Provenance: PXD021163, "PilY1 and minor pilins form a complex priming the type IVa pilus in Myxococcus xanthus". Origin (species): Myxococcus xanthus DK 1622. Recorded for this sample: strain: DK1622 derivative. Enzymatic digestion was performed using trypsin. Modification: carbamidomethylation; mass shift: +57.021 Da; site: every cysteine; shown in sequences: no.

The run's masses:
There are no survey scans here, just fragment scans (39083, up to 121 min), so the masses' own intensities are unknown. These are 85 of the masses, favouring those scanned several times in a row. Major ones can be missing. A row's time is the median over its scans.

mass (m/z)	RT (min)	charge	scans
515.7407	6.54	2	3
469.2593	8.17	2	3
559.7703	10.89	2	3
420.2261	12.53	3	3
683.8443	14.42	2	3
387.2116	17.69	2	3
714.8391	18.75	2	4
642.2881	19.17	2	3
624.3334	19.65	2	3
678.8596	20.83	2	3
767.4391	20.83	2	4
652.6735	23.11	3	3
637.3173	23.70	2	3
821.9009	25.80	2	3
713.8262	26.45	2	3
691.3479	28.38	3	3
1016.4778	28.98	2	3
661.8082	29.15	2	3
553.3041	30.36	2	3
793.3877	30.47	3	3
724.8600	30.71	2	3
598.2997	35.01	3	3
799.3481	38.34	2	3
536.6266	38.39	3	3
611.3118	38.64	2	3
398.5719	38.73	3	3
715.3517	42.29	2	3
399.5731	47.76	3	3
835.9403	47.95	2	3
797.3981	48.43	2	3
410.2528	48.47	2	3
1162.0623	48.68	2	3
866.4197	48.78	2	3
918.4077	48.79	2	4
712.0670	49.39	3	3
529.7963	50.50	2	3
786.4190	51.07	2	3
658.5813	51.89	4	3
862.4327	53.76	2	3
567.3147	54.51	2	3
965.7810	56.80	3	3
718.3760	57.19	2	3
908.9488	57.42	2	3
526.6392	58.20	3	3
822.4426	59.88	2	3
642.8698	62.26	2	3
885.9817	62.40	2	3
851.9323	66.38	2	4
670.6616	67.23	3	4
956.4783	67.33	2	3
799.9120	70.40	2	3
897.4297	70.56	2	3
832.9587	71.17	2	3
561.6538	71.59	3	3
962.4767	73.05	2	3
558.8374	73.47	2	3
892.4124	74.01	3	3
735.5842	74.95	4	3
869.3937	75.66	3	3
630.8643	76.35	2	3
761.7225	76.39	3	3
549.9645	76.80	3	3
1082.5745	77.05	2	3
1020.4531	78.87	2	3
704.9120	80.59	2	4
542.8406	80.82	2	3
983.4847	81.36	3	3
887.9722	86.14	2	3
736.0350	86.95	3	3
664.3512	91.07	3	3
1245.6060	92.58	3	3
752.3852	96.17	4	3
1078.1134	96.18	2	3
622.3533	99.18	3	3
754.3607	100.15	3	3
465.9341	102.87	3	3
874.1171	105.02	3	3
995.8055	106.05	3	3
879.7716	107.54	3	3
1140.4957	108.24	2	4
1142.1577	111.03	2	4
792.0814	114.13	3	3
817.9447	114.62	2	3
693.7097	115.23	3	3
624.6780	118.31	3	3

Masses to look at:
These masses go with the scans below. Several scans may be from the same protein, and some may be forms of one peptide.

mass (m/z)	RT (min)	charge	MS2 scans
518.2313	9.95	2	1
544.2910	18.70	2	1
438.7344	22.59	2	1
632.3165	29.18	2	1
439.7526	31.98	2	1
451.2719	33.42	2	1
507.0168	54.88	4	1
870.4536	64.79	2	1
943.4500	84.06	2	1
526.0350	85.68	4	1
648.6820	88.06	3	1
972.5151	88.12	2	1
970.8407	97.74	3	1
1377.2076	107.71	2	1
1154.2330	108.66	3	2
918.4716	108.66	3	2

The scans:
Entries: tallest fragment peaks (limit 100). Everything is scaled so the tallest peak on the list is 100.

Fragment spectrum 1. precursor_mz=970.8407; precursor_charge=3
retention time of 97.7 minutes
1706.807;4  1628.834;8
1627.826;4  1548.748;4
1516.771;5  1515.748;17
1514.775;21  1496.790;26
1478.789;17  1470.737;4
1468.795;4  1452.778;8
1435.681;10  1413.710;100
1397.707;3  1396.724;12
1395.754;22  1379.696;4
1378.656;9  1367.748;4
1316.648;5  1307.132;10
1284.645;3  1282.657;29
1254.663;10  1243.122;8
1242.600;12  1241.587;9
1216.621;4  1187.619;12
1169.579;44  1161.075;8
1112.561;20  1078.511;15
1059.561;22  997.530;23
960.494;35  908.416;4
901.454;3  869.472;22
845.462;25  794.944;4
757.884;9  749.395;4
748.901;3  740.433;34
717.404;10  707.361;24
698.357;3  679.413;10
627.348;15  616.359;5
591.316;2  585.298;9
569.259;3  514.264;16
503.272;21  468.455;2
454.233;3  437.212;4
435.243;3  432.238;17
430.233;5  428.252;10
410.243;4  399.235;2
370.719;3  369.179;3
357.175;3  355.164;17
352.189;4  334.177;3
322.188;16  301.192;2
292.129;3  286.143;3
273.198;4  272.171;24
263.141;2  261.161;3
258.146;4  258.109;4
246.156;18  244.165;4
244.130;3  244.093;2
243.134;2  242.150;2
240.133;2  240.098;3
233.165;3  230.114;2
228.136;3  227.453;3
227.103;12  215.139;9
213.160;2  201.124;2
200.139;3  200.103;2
Proposed peptide: REIDIIEQN(+0.98)GILTPEQVDQTLAWAR isolated at M+1 (0.90)
Annotated peaks:
1413.710  y12
1169.579  b10
960.494  y8
740.433  b6
1282.657  b11
1496.790  b13
845.462  y7
707.361  y12(2+)
997.530  b8
869.472  b7
1395.754  b12
1059.561  y9
503.272  y4
1514.775  y13
1112.561  b9
246.156  y2
355.164  int(PEQ)
1478.789  b13-H2O
432.238  y3
514.264  b4
627.348  b5
227.103  int(PE)
1187.619  y10
717.404  y6
1254.663  a11
215.139  int(LT)
757.884  y13(2+)
585.298  b10(2+)
1628.834  y14+i
1316.648  y11
616.359  y5
1627.826  y14
1468.795  a13
258.109  int(EQ)
1367.748  a12
228.136  int(QV)
454.233  int(PEQV)
240.098  int(EQ-H2O)
748.901  b13(2+)
569.259  int(PEQVD)
200.139  int(QV-CO)
698.357  y12-H2O(2+)
370.719  b6(2+)
357.175  int(EQV)
435.243  b7(2+)
230.114  int(QT)
399.235  b3
243.134  int(EI)
244.093  int(QN(+0.98))

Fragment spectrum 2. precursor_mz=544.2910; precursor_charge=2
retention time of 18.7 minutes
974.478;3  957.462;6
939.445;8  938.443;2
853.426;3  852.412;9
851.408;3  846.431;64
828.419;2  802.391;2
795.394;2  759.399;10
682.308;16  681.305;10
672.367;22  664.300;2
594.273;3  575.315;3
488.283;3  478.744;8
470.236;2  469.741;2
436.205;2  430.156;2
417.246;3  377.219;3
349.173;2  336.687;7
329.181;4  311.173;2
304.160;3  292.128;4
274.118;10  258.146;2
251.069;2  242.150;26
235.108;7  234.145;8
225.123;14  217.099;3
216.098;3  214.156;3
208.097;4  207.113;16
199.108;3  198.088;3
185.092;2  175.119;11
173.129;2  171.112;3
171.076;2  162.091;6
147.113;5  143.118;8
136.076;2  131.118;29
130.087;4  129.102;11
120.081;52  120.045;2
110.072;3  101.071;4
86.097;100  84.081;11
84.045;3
Proposed peptide: IQSSPSAIER (0.99)
Annotated peaks:
86.097  immonium L/I
846.431  y8
242.150  b2
672.367  y6
225.123  b2-NH3
175.119  y1
759.399  y7
478.744  y9-H2O(2+)
336.687  y6(2+)
957.462  y9-NH3
101.071  immonium Q
329.181  b3
216.098  int(QS)
575.315  y5
304.160  y2
84.045  immonium E-H2O
214.156  a2
198.088  int(QS-H2O)
417.246  y3
488.283  y4
185.092  int(SP)
828.419  y8-H2O
311.173  b3-H2O
Looks chimeric with: FSGISGTSDSK (2+, m/z 543.26): y1 147.113, y2 234.145, b2 235.108, b3 292.128, y3 349.173, y4 436.205, y6 594.273, y7 681.305, y9 851.408, y10 938.443

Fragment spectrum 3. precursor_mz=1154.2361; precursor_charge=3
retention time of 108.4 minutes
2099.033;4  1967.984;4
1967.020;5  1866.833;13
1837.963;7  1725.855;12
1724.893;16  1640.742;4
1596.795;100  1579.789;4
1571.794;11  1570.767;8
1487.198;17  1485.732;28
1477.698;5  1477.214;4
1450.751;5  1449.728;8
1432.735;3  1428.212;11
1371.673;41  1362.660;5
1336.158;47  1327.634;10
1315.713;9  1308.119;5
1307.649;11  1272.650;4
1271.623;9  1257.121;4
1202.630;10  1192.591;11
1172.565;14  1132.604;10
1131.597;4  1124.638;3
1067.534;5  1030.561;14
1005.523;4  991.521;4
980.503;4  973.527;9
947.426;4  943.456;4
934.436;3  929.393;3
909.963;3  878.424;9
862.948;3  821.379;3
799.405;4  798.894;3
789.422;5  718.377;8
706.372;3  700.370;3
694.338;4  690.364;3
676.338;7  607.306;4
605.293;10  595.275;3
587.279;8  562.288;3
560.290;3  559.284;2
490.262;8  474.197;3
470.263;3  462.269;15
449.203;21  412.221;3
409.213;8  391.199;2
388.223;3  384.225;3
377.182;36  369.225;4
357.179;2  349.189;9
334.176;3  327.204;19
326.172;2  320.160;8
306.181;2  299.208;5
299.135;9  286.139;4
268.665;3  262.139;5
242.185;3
Proposed peptide: GVYGIDLAGTETNAMELKPEVVTQYEELFSR isolated at M+1 (0.99)
Annotated peaks:
1596.795  y13
1336.158  y23(2+)
1371.673  y24(2+)
377.182  b4
1485.732  y26(2+)
449.203  int(YGID)
1724.893  y14
462.269  a5
1172.565  y9
1307.649  y22(2+)
1192.591  y20(2+)
1428.212  y25(2+)
1327.634  y23-NH3(2+)
605.293  b6
1271.623  y10
349.189  a4
587.279  b6-H2O
320.160  b3
718.377  b7
409.213  y3
1570.767  y28(2+)
490.262  b5
1837.963  y15
789.422  b8
1362.660  b14
1967.020  y16
943.456  y7
1257.121  y21(2+)
286.139  int(GID)
1579.789  y13-NH3
1477.214  y26-NH3(2+)
334.176  int(YGI)
862.948  y14(2+)
242.185  int(LK)
798.894  y13(2+)
700.370  b7-H2O
326.172  y5(2+)
357.179  int(DLAG)

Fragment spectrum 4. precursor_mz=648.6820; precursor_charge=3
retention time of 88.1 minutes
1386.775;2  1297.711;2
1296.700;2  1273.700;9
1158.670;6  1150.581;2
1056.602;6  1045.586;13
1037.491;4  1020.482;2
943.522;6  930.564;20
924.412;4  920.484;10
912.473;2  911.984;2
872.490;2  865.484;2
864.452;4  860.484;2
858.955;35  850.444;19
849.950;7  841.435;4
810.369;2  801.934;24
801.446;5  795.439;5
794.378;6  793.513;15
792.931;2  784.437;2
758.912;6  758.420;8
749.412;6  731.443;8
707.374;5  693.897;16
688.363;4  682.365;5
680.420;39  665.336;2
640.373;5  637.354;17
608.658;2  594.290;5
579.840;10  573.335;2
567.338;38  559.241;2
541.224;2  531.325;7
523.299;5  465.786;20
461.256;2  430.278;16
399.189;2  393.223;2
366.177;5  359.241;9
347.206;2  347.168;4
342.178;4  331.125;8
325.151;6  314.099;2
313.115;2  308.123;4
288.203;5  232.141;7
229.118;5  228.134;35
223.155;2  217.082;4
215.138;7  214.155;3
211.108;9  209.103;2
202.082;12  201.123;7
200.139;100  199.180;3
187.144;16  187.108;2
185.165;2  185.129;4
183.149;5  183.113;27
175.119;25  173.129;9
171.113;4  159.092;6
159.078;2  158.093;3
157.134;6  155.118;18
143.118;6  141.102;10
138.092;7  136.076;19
Proposed peptide: NLNSELDLDHIIHAALR (0.99)
Annotated peaks:
200.139  a2
680.420  y6
567.338  y5
228.134  b2
858.955  y15(2+)
175.119  y1
801.934  y14(2+)
465.786  y8(2+)
930.564  y8
850.444  y15-NH3(2+)
637.354  y11(2+)
430.278  y4
693.897  y12(2+)
1045.586  y9
202.082  int(NS)
579.840  y10(2+)
1273.700  y11
211.108  b2-NH3
359.241  y3
331.125  int(NSE)
758.420  y13(2+)
201.123  int(LD-CO)
849.950  y15-H2O(2+)
325.151  b3-NH3
1158.670  y10
749.412  y13-H2O(2+)
157.134  int(AL-CO)
288.203  y2
523.299  y9(2+)
229.118  int(LD)
366.177  int(LDH)
342.178  b3
217.082  int(SE)
185.129  int(AL)
158.093  y1-NH3
541.224  b5-NH3
313.115  int(NSE-H2O)
1386.775  y12
393.223  int(IHAA)
792.931  y14-H2O(2+)
209.103  int(HA)

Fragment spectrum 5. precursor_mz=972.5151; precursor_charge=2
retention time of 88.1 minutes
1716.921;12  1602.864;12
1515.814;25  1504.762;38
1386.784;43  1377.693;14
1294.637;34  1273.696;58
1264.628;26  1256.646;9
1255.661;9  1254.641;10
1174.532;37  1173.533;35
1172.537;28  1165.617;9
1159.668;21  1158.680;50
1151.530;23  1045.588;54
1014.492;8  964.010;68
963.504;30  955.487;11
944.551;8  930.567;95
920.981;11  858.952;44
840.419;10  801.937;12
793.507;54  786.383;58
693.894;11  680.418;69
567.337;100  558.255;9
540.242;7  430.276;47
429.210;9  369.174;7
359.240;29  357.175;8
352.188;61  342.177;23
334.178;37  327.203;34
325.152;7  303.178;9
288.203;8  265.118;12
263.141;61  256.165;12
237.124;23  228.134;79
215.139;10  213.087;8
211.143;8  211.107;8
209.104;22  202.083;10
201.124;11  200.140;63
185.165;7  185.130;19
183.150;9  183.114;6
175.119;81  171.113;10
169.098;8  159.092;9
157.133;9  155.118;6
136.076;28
Same neutral mass as scan 4, in a different charge state and at about the same time. Recurring here: scan 4's y8, y9, y10, y11, y12, y12(2+), y14(2+) and y15(2+).
Proposed peptide: NLNSELDLDHIIHAALR (0.99)
Annotated peaks:
567.337  y5
930.567  y8
175.119  y1
228.134  b2
680.418  y6
964.010  precursor-NH3(2+)
200.140  a2
1273.696  y11
793.507  y7
1045.588  y9
1158.680  y10
430.276  y4
858.952  y15(2+)
1386.784  y12
963.504  precursor-H2O(2+)
359.240  y3
1264.628  b11
1515.814  y13
342.177  b3
1151.530  b10
209.104  int(HA)
185.130  int(AL)
1377.693  b12
801.937  y14(2+)
256.165  int(AAL)
1716.921  y15
1602.864  y14
693.894  y12(2+)
202.083  int(NS)
429.210  b4
157.133  int(AL-CO)
558.255  b5
1014.492  b9
211.107  b2-NH3
288.203  y2
540.242  b5-H2O
325.152  b3-NH3

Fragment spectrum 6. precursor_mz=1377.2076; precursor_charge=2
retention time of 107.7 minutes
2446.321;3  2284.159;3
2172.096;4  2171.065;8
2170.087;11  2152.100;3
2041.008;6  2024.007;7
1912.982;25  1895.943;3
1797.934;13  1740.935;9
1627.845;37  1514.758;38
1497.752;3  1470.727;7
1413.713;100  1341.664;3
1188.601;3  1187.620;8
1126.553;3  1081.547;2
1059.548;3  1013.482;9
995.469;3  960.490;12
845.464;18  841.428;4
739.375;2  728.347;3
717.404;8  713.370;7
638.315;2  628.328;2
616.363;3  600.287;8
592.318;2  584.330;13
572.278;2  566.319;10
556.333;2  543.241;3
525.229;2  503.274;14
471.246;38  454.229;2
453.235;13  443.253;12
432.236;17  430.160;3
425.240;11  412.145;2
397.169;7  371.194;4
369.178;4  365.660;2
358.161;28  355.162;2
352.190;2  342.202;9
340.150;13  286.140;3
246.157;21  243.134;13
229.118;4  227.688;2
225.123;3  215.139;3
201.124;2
Proposed peptide: EIDIIEQN(+0.98)GILTPEQVDQTLAWAR (0.99)
Annotated peaks:
1413.713  y12
471.246  b4
1514.758  y13
1627.845  y14
358.161  b3
1912.982  y17
246.157  y2
845.464  y7
432.236  y3
503.274  y4
1797.934  y16
453.235  b4-H2O
584.330  b5
243.134  b2
340.150  b3-H2O
960.490  y8
443.253  a4
2170.087  y19
566.319  b5-H2O
342.202  int(IDI)
1013.482  b9
1740.935  y15
717.404  y6
1187.620  y10
713.370  b6
2024.007  y18-NH3
841.428  b7
371.194  int(IEQ)
229.118  int(ID)
616.363  y5
1895.943  y17-NH3
215.139  a2
995.469  b9-H2O
430.160  int(EQN(+0.98)G)
1059.548  y9
1126.553  b10
286.140  int(N(+0.98)GI)
225.123  b2-H2O
1497.752  y13-NH3
201.124  int(ID-CO)
556.333  a5
454.229  int(PEQV)
355.162  int(PEQ)

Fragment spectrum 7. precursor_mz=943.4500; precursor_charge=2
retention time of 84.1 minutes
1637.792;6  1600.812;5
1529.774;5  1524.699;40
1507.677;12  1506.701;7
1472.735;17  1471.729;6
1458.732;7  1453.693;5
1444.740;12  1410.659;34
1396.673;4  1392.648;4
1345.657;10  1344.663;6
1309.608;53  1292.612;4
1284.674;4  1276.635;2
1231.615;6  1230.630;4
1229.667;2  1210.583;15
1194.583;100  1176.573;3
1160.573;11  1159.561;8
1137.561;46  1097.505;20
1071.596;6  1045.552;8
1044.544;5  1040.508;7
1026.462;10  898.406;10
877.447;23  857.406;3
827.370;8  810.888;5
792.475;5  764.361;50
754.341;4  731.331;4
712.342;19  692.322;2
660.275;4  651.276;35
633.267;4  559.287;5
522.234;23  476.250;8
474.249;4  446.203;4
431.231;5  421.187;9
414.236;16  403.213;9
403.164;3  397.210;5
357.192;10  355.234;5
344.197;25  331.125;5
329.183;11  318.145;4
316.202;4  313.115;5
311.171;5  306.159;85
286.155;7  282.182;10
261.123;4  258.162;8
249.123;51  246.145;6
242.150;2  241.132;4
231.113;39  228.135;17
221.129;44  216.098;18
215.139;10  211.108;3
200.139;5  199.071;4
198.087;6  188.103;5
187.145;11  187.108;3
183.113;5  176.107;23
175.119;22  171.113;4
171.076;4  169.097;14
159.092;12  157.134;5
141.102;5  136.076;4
Proposed peptide: FTINTDGPYLLETDMR (0.99)
Annotated peaks:
1194.583  y10
306.159  y2
1309.608  y11
249.123  b2
764.361  y6
1137.561  y9
221.129  a2
1524.699  y13
231.113  b2-H2O
651.276  y5
1410.659  y12
344.197  b3-H2O
522.234  y4
877.447  y7
175.119  y1
216.098  int(NT)
228.135  int(IN)
1507.677  y13-NH3
329.183  int(TIN)
187.145  int(TI-CO)
215.139  int(TI)
421.187  y3
476.250  b4
1040.508  y8
1506.701  y13-H2O
198.087  int(NT-H2O)
1637.792  y14
331.125  int(NTD)
559.287  b5-H2O
200.139  int(IN-CO)
188.103  int(NT-CO)
313.115  int(NTD-H2O)
311.171  int(TIN-H2O)
431.231  int(GPYL)
810.888  y14-NH3(2+)
1392.648  y12-H2O
136.076  immonium Y
261.123  int(PY)
633.267  y5-H2O
754.341  y13-NH3(2+)
318.145  int(GPY)
731.331  b7-H2O
1176.573  y10-H2O
692.322  b6

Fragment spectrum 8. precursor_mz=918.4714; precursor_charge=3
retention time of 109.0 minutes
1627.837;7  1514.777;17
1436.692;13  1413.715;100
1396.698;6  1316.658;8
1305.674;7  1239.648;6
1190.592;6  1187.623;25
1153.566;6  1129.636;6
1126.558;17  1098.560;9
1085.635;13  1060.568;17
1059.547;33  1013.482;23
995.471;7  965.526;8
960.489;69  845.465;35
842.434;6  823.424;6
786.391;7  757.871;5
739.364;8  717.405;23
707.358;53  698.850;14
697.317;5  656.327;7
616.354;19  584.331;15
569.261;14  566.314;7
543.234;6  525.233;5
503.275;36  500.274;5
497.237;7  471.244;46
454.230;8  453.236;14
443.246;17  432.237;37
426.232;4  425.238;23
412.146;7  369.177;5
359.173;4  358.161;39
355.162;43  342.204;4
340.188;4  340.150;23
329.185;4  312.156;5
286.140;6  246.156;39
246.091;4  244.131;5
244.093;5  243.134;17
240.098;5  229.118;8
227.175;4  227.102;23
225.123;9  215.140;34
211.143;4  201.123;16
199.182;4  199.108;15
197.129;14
Same neutral mass as scan 6, in a different charge state. Recurring here: that scan's y6, y7, y8, y9, y10, y12, y13 and y14.
Proposed peptide: EIDIIEQN(+0.98)GILTPEQVDQTLAWAR (0.99)
Annotated peaks:
1413.715  y12
960.489  y8
707.358  y12(2+)
471.244  b4
355.162  int(PEQ)
246.156  y2
358.161  b3
432.237  y3
503.275  y4
845.465  y7
215.140  a2
1059.547  y9
1187.623  y10
1013.482  b9
227.102  int(PE)
340.150  b3-H2O
717.405  y6
616.354  y5
1514.777  y13
243.134  b2
1126.558  b10
201.123  int(ID-CO)
199.108  int(TP)
584.331  b5
453.236  b4-H2O
698.850  y12-NH3(2+)
569.261  int(PEQVD)
225.123  b2-H2O
1098.560  a10
229.118  int(ID)
1316.658  y11
454.230  int(PEQV)
566.314  b5-H2O
1627.837  y14
995.471  b9-H2O
1396.698  y12-NH3
286.140  int(N(+0.98)GI)
1239.648  b11
823.424  b7-H2O
697.317  int(PEQVDQ)
244.093  int(QN(+0.98))
757.871  y13(2+)
342.204  int(IDI)
199.182  int(II-CO)
227.175  int(II)

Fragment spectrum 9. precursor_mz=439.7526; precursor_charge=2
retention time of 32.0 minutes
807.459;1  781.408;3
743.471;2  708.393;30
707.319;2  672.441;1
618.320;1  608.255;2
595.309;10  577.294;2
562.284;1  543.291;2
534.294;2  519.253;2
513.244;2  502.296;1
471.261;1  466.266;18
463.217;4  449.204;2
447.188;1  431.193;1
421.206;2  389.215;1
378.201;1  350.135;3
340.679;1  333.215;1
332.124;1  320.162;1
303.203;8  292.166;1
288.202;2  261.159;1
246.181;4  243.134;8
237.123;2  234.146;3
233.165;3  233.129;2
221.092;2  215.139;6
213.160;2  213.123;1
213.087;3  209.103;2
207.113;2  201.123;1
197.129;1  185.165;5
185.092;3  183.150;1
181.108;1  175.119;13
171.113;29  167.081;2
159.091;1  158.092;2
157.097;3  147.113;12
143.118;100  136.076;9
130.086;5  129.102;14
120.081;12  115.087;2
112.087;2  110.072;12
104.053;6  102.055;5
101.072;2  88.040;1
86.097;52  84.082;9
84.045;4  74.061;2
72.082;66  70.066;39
Proposed peptide: AVLEYGVK (0.99)
Annotated peaks:
143.118  a2
72.082  immonium V
86.097  immonium L/I
708.393  y6
171.113  b2
466.266  y4
129.102  y1-H2O
147.113  y1
595.309  y5
84.082  immonium K-NH3
136.076  immonium Y
303.203  y3
243.134  int(LE)
215.139  int(LE-CO)
130.086  y1-NH3
102.055  immonium E
185.165  int(VL-CO)
463.217  int(LEYG)
246.181  y2
84.045  immonium E-H2O
157.097  int(GV)
350.135  int(EYG)
449.204  int(EYGV)
577.294  y5-H2O
213.160  int(VL)
221.092  int(YG)
320.162  int(YGV)
332.124  int(EYG-H2O)
807.459  y7

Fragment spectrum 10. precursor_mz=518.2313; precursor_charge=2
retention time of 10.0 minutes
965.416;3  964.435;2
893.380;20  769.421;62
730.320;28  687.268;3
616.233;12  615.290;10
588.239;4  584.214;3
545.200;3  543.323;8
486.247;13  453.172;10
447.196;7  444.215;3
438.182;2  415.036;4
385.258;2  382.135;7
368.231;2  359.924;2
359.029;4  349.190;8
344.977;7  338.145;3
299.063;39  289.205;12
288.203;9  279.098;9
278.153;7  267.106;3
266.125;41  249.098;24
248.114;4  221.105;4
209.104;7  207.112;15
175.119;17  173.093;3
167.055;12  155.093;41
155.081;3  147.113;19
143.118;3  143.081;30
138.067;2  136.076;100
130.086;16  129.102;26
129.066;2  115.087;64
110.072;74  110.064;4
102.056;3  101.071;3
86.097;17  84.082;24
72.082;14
Proposed peptide: AAYDEHAMK (0.99)
Annotated peaks:
136.076  immonium Y
110.072  immonium H
115.087  a2
143.081  b2
730.320  y6
129.102  y1-H2O
84.082  immonium K-NH3
249.098  int(EH-H2O)
893.380  y7
147.113  y1
130.086  y1-NH3
486.247  y4
615.290  y5
453.172  int(DEHA)
279.098  int(YD)
349.190  y3
209.104  int(HA)
278.153  y2
382.135  int(DEH)
447.196  y7(2+)
102.056  immonium E
267.106  int(EH)
687.268  b6
545.200  int(YDEH)
338.145  int(EHA)
438.182  y7-H2O(2+)

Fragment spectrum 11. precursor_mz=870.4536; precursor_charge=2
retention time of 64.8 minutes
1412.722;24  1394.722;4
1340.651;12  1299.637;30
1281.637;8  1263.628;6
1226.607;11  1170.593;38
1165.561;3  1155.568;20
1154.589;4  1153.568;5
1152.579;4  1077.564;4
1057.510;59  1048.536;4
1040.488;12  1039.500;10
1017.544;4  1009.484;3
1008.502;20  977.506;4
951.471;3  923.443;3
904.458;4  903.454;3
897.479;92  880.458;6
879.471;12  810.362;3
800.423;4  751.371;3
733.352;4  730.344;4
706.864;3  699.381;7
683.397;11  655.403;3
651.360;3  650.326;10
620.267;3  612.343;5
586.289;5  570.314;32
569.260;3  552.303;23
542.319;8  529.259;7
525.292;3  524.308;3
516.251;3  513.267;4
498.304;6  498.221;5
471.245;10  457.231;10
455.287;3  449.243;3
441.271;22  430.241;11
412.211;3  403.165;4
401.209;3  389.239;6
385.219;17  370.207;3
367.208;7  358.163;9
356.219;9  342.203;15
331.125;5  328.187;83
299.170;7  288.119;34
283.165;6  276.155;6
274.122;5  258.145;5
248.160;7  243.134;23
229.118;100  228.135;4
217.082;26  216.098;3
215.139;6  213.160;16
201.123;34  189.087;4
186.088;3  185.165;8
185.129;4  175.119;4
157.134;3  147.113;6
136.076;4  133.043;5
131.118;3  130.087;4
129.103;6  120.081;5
Proposed peptide: DLVLELCPTSNLHTK (0.50); alternatively DIVLELCPTSNLHTK (0.50)
I/L variants: identical fragment masses.
Annotated peaks (top candidate):
229.118  b2
897.479  y8
328.187  b3
1057.510  y9
1170.593  y10
201.123  a2
570.314  b5
1299.637  y11
1412.722  y12
243.134  int(LE)
552.303  b5-H2O
441.271  b4
385.219  y3
213.160  int(LV)
342.203  int(VLE)
1040.488  y9-NH3
879.471  y8-H2O
683.397  b6
1039.500  y9-H2O
650.326  y11(2+)
356.219  int(LEL)
542.319  a5
185.165  int(LV-CO)
1281.637  y11-H2O
699.381  y6
248.160  y2
367.208  y3-H2O
529.259  y9(2+)
215.139  int(LE-CO)
147.113  y1
880.458  y8-NH3
498.304  y4
129.103  y1-H2O
1153.568  y10-NH3
274.122  int(LC)
133.043  immonium C(cam)
612.343  y5
800.423  y7
130.087  y1-NH3
1152.579  y10-H2O
513.267  int(PTSNL)
189.087  int(TS)
403.165  int(ELC)
1394.722  y12-H2O
228.135  int(NL)
449.243  y8(2+)
455.287  int(LVLE)
516.251  int(LELC)
655.403  a6
706.864  y12(2+)

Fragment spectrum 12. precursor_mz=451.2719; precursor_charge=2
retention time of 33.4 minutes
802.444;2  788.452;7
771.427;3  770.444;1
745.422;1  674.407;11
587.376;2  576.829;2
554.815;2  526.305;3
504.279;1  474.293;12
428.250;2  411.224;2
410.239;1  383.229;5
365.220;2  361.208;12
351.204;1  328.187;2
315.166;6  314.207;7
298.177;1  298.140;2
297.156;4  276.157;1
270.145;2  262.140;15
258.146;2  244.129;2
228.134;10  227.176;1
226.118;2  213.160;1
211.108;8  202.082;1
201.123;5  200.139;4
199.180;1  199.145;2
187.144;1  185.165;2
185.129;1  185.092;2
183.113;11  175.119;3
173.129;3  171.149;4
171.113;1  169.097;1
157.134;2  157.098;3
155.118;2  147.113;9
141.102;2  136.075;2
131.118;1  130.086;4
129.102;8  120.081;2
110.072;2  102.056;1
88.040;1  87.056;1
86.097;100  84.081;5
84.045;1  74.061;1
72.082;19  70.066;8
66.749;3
Proposed peptide: LNSIIVDK (0.99)
Annotated peaks:
86.097  immonium L/I
72.082  immonium V
262.140  y2
361.208  y3
474.293  y4
183.113  int(SI-H2O)
674.407  y6
228.134  b2
147.113  y1
211.108  b2-NH3
129.102  y1-H2O
788.452  y7
314.207  int(SII)
315.166  b3
201.123  int(SI)
84.081  immonium K-NH3
297.156  b3-H2O
200.139  a2
130.086  y1-NH3
173.129  int(SI-CO)
771.427  y7-NH3
587.376  y5
428.250  b4
328.187  int(IVD)
185.165  int(IV-CO)
411.224  b4-NH3
244.129  y2-H2O
298.140  b3-NH3
88.040  immonium D
227.176  int(II)
87.056  immonium N
202.082  int(NS)
770.444  y7-H2O
213.160  int(IV)
199.180  int(II-CO)
410.239  b4-H2O

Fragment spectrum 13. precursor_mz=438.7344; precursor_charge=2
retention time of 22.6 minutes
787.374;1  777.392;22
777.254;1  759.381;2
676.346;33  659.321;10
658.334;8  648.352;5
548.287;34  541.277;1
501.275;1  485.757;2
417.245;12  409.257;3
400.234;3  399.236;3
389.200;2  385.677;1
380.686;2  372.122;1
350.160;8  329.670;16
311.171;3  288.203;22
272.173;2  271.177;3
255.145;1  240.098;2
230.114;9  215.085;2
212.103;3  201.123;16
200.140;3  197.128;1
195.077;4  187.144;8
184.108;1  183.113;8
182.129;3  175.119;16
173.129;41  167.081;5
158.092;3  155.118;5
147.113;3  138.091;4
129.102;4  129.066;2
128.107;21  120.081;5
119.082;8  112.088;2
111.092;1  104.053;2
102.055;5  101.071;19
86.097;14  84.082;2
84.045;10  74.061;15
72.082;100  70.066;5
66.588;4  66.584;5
Proposed peptide: VTQMELR (0.99)
Annotated peaks:
72.082  immonium V
173.129  a2
548.287  y4
676.346  y5
777.392  y6
288.203  y2
101.071  immonium Q
201.123  b2
175.119  y1
329.670  y5-H2O(2+)
74.061  immonium T
86.097  immonium L/I
417.245  y3
84.045  immonium E-H2O
659.321  y5-NH3
230.114  int(TQ)
183.113  b2-H2O
658.334  y5-H2O
102.055  immonium E
212.103  int(TQ-H2O)
311.171  b3-H2O
399.236  y3-H2O
271.177  y2-NH3
158.092  y1-NH3
389.200  y6(2+)
759.381  y6-H2O
380.686  y6-NH3(2+)
104.053  immonium M
112.088  immonium R-NH3

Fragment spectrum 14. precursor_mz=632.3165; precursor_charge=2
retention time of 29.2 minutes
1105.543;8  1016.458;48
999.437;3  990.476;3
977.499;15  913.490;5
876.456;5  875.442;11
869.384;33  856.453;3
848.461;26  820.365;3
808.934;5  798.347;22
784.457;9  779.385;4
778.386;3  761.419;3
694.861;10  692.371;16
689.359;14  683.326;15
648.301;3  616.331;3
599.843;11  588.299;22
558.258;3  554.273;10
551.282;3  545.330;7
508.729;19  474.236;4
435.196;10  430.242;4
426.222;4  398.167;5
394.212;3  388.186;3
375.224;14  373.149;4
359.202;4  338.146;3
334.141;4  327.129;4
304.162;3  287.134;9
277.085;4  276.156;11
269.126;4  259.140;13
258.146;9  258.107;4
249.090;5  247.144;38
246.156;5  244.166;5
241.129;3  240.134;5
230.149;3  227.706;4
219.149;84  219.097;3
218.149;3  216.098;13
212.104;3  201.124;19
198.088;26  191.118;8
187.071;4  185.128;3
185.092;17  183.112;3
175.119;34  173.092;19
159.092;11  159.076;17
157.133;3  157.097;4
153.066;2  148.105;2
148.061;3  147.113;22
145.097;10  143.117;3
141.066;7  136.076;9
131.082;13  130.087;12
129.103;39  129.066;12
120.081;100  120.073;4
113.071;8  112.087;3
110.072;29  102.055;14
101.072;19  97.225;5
Proposed peptide: GTGAEGVM(+15.99)AVVEK (0.99)
Annotated peaks:
129.103  y1-H2O
198.088  b3-H2O
848.461  y8
147.113  y1
159.076  b2
692.371  y6
977.499  y9
102.055  immonium E
375.224  y3
131.082  a2
216.098  b3
259.140  a4
130.087  y1-NH3
276.156  y2
287.134  b4
784.457  y8-CH4SO
258.146  y2-H2O
545.330  y5
141.066  b2-H2O
398.167  b5-H2O
258.107  int(GAE)
269.126  b4-H2O
Looks chimeric with: FVFADEQNHR (2+, m/z 631.80): y1 175.119, b2 247.144, b3 394.212, y3 426.222, y5 683.326, y6 798.347, y7 869.384, y8 1016.458

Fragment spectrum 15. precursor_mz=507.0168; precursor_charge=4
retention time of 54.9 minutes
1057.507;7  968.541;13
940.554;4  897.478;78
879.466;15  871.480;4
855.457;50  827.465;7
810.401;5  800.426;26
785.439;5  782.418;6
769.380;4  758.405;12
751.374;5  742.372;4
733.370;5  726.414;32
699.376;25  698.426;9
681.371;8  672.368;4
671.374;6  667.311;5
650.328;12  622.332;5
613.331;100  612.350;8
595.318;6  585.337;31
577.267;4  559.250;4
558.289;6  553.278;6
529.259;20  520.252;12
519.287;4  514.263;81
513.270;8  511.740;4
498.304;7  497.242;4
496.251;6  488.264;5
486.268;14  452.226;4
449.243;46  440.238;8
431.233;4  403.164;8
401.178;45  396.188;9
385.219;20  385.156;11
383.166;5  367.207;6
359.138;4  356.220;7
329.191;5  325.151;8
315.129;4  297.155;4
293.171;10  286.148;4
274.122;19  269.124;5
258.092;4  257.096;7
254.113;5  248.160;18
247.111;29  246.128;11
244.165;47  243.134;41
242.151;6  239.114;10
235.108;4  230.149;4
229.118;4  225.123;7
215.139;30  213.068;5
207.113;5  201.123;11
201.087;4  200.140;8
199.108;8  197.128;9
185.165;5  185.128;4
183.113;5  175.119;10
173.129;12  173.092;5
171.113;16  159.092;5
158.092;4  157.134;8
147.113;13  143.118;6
Proposed peptide: ERDLVLELCPTSNLHTK (0.50); alternatively ERDIVLELCPTSNLHTK (0.50)
I/L variants: identical fragment masses.
Annotated peaks (top candidate):
613.331  b5
514.263  b4
897.478  y8
855.457  b7
449.243  y8(2+)
401.178  b3
243.134  int(LE)
726.414  b6
585.337  a5
215.139  int(LE-CO)
800.426  y7
699.376  y6
529.259  y9(2+)
385.219  y3
274.122  int(LC)
248.160  y2
171.113  int(PT-CO)
879.466  y8-H2O
486.268  a4
147.113  y1
968.541  b8
520.252  y9-H2O(2+)
650.328  y11(2+)
201.123  int(DL-CO)
385.156  int(ELC-H2O)
246.128  int(LC-CO)
239.114  int(HT)
440.238  y8-H2O(2+)
612.350  y5
199.108  int(PT)
403.164  int(ELC)
513.270  int(PTSNL)
681.371  y6-H2O
1057.507  y9
827.465  a7
225.123  int(LE-H2O)
356.220  int(LEL)
498.304  y4
367.207  y3-H2O
782.418  y7-H2O
496.251  b4-H2O
595.318  b5-H2O
383.166  b3-H2O
269.124  b2-NH3
452.226  int(SNLH)
359.138  int(CPT)
229.118  int(DL)
230.149  y2-H2O
258.092  int(CP)
286.148  b2

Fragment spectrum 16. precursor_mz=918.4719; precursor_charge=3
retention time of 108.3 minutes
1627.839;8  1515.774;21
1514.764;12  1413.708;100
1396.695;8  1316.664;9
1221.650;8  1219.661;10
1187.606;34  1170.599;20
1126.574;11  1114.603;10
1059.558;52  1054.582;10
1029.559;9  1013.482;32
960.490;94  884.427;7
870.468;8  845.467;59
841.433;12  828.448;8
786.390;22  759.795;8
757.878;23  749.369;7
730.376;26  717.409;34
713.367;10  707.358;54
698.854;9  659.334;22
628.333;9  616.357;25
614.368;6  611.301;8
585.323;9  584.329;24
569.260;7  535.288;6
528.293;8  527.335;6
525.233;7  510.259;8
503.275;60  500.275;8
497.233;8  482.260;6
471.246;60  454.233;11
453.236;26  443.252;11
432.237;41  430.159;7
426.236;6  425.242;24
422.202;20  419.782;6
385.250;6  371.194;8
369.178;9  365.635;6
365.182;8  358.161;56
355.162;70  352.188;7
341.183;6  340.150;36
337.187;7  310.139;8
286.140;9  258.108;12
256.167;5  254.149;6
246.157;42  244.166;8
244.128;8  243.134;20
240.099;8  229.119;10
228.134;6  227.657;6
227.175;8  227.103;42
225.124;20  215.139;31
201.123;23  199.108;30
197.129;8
The same precursor as scan 8. Shared peaks include scan 8's y9, y10, y11, y12, y12(2+), y13, y13(2+) and y14.
Proposed peptide: EIDIIEQN(+0.98)GILTPEQVDQTLAWAR (0.90)
Annotated peaks:
1413.708  y12
960.490  y8
355.162  int(PEQ)
471.246  b4
503.275  y4
845.467  y7
358.161  b3
707.358  y12(2+)
1059.558  y9
246.157  y2
227.103  int(PE)
432.237  y3
340.150  b3-H2O
717.409  y6
1187.606  y10
1013.482  b9
215.139  a2
199.108  int(TP)
453.236  b4-H2O
616.357  y5
584.329  b5
201.123  int(ID-CO)
757.878  y13(2+)
1515.774  y13+i
243.134  b2
225.124  b2-H2O
1170.599  y10-NH3
258.108  int(EQ)
841.433  b7
1514.764  y13
443.252  a4
454.233  int(PEQV)
1126.574  b10
229.119  int(ID)
713.367  b6
1316.664  y11
286.140  int(N(+0.98)GI)
698.854  y12-NH3(2+)
1221.650  b11-H2O
828.448  y7-NH3
1627.839  y14
1396.695  y12-NH3
227.175  int(II)
371.194  int(IEQ)
240.099  int(EQ-H2O)
569.260  int(PEQVD)
430.159  int(EQN(+0.98)G)
749.369  y13-NH3(2+)
228.134  int(QV)

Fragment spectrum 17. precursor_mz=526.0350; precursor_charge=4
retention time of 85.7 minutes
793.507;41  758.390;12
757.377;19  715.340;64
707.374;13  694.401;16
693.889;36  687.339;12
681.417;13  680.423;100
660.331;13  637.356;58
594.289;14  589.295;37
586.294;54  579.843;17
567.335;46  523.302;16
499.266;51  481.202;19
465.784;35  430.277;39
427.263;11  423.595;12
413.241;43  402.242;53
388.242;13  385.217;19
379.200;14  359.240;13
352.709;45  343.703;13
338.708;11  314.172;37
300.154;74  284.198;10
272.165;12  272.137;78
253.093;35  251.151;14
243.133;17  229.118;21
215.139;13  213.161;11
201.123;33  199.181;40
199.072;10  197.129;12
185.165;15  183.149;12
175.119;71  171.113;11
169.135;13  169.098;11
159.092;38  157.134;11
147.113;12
Relative to scan 4, this peptide measures about 157.09 Da heavier. Recurring here: scan 4's y4, y5, y6, y8(2+), y9(2+), y10(2+), y11(2+) and y12(2+). Moved by the same mass: scan 4's b2 to 385.217 (b3 here), b3 to 499.266 (b4 here).
Proposed peptide: RN(+0.98)LNSELDLDHIIHAALR (0.90); alternatively RNLN(+0.98)SELDLDHIIHAALR (0.10)
The doubt is over which residue is modified.
Annotated peaks (top candidate):
680.423  y6
272.137  b2
175.119  y1
715.340  b6
637.356  y11(2+)
586.294  b5
499.266  b4
567.335  y5
793.507  y7
430.277  y4
693.889  y12(2+)
253.093  int(DH)
465.784  y8(2+)
201.123  int(N(+0.98)L-CO)
229.118  int(N(+0.98)L)
385.217  b3
481.202  int(DLDH)
243.133  int(EL)
579.843  y10(2+)
523.302  y9(2+)
251.151  int(HI)
215.139  int(EL-CO)
359.240  y3
687.339  a6

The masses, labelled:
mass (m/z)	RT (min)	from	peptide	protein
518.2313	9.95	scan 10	AAYDEHAMK	adenosine deaminase (Q1D7Y5)
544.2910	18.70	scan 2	IQSSPSAIER	adenosine deaminase (Q1D7Y5)
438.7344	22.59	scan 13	VTQMELR	adenosine deaminase (Q1D7Y5)
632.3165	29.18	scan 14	GTGAEGVM(+15.99)AVVEK	adenosine deaminase (Q1D7Y5)
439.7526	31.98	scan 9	AVLEYGVK	adenosine deaminase (Q1D7Y5)
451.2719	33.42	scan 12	LNSIIVDK	adenosine deaminase (Q1D7Y5)
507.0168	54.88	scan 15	ERDLVLELCPTSNLHTK (I or L uncertain)	adenosine deaminase (Q1D7Y5)
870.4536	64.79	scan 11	DLVLELCPTSNLHTK (I or L uncertain)	adenosine deaminase (Q1D7Y5)
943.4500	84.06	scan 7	FTINTDGPYLLETDMR	adenosine deaminase (Q1D7Y5)
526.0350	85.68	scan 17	RN(+0.98)LNSELDLDHIIHAALR (site uncertain)	adenosine deaminase (Q1D7Y5)
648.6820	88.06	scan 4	NLNSELDLDHIIHAALR	adenosine deaminase (Q1D7Y5)
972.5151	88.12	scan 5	NLNSELDLDHIIHAALR	adenosine deaminase (Q1D7Y5)
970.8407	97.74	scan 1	REIDIIEQN(+0.98)GILTPEQVDQTLAWAR isolated at M+1	adenosine deaminase (Q1D7Y5)
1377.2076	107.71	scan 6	EIDIIEQN(+0.98)GILTPEQVDQTLAWAR	adenosine deaminase (Q1D7Y5)
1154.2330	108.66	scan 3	GVYGIDLAGTETNAMELKPEVVTQYEELFSR isolated at M+1	adenosine deaminase (Q1D7Y5)
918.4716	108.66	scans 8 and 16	EIDIIEQN(+0.98)GILTPEQVDQTLAWAR	adenosine deaminase (Q1D7Y5)

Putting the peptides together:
- Scans 1, 2, 3, 4, 5, 6, 7, 8, 9, 10, 11, 12, 13, 14, 15, 16 and 17: 14 peptides of adenosine deaminase (MXAN_3029, Q1D7Y5). These scans cover residues 68-77, 92-98, 104-121, 126-133, 148-155, 163-193, 210-222, 234-242, 246-262 and 284-324 of its 331 residues.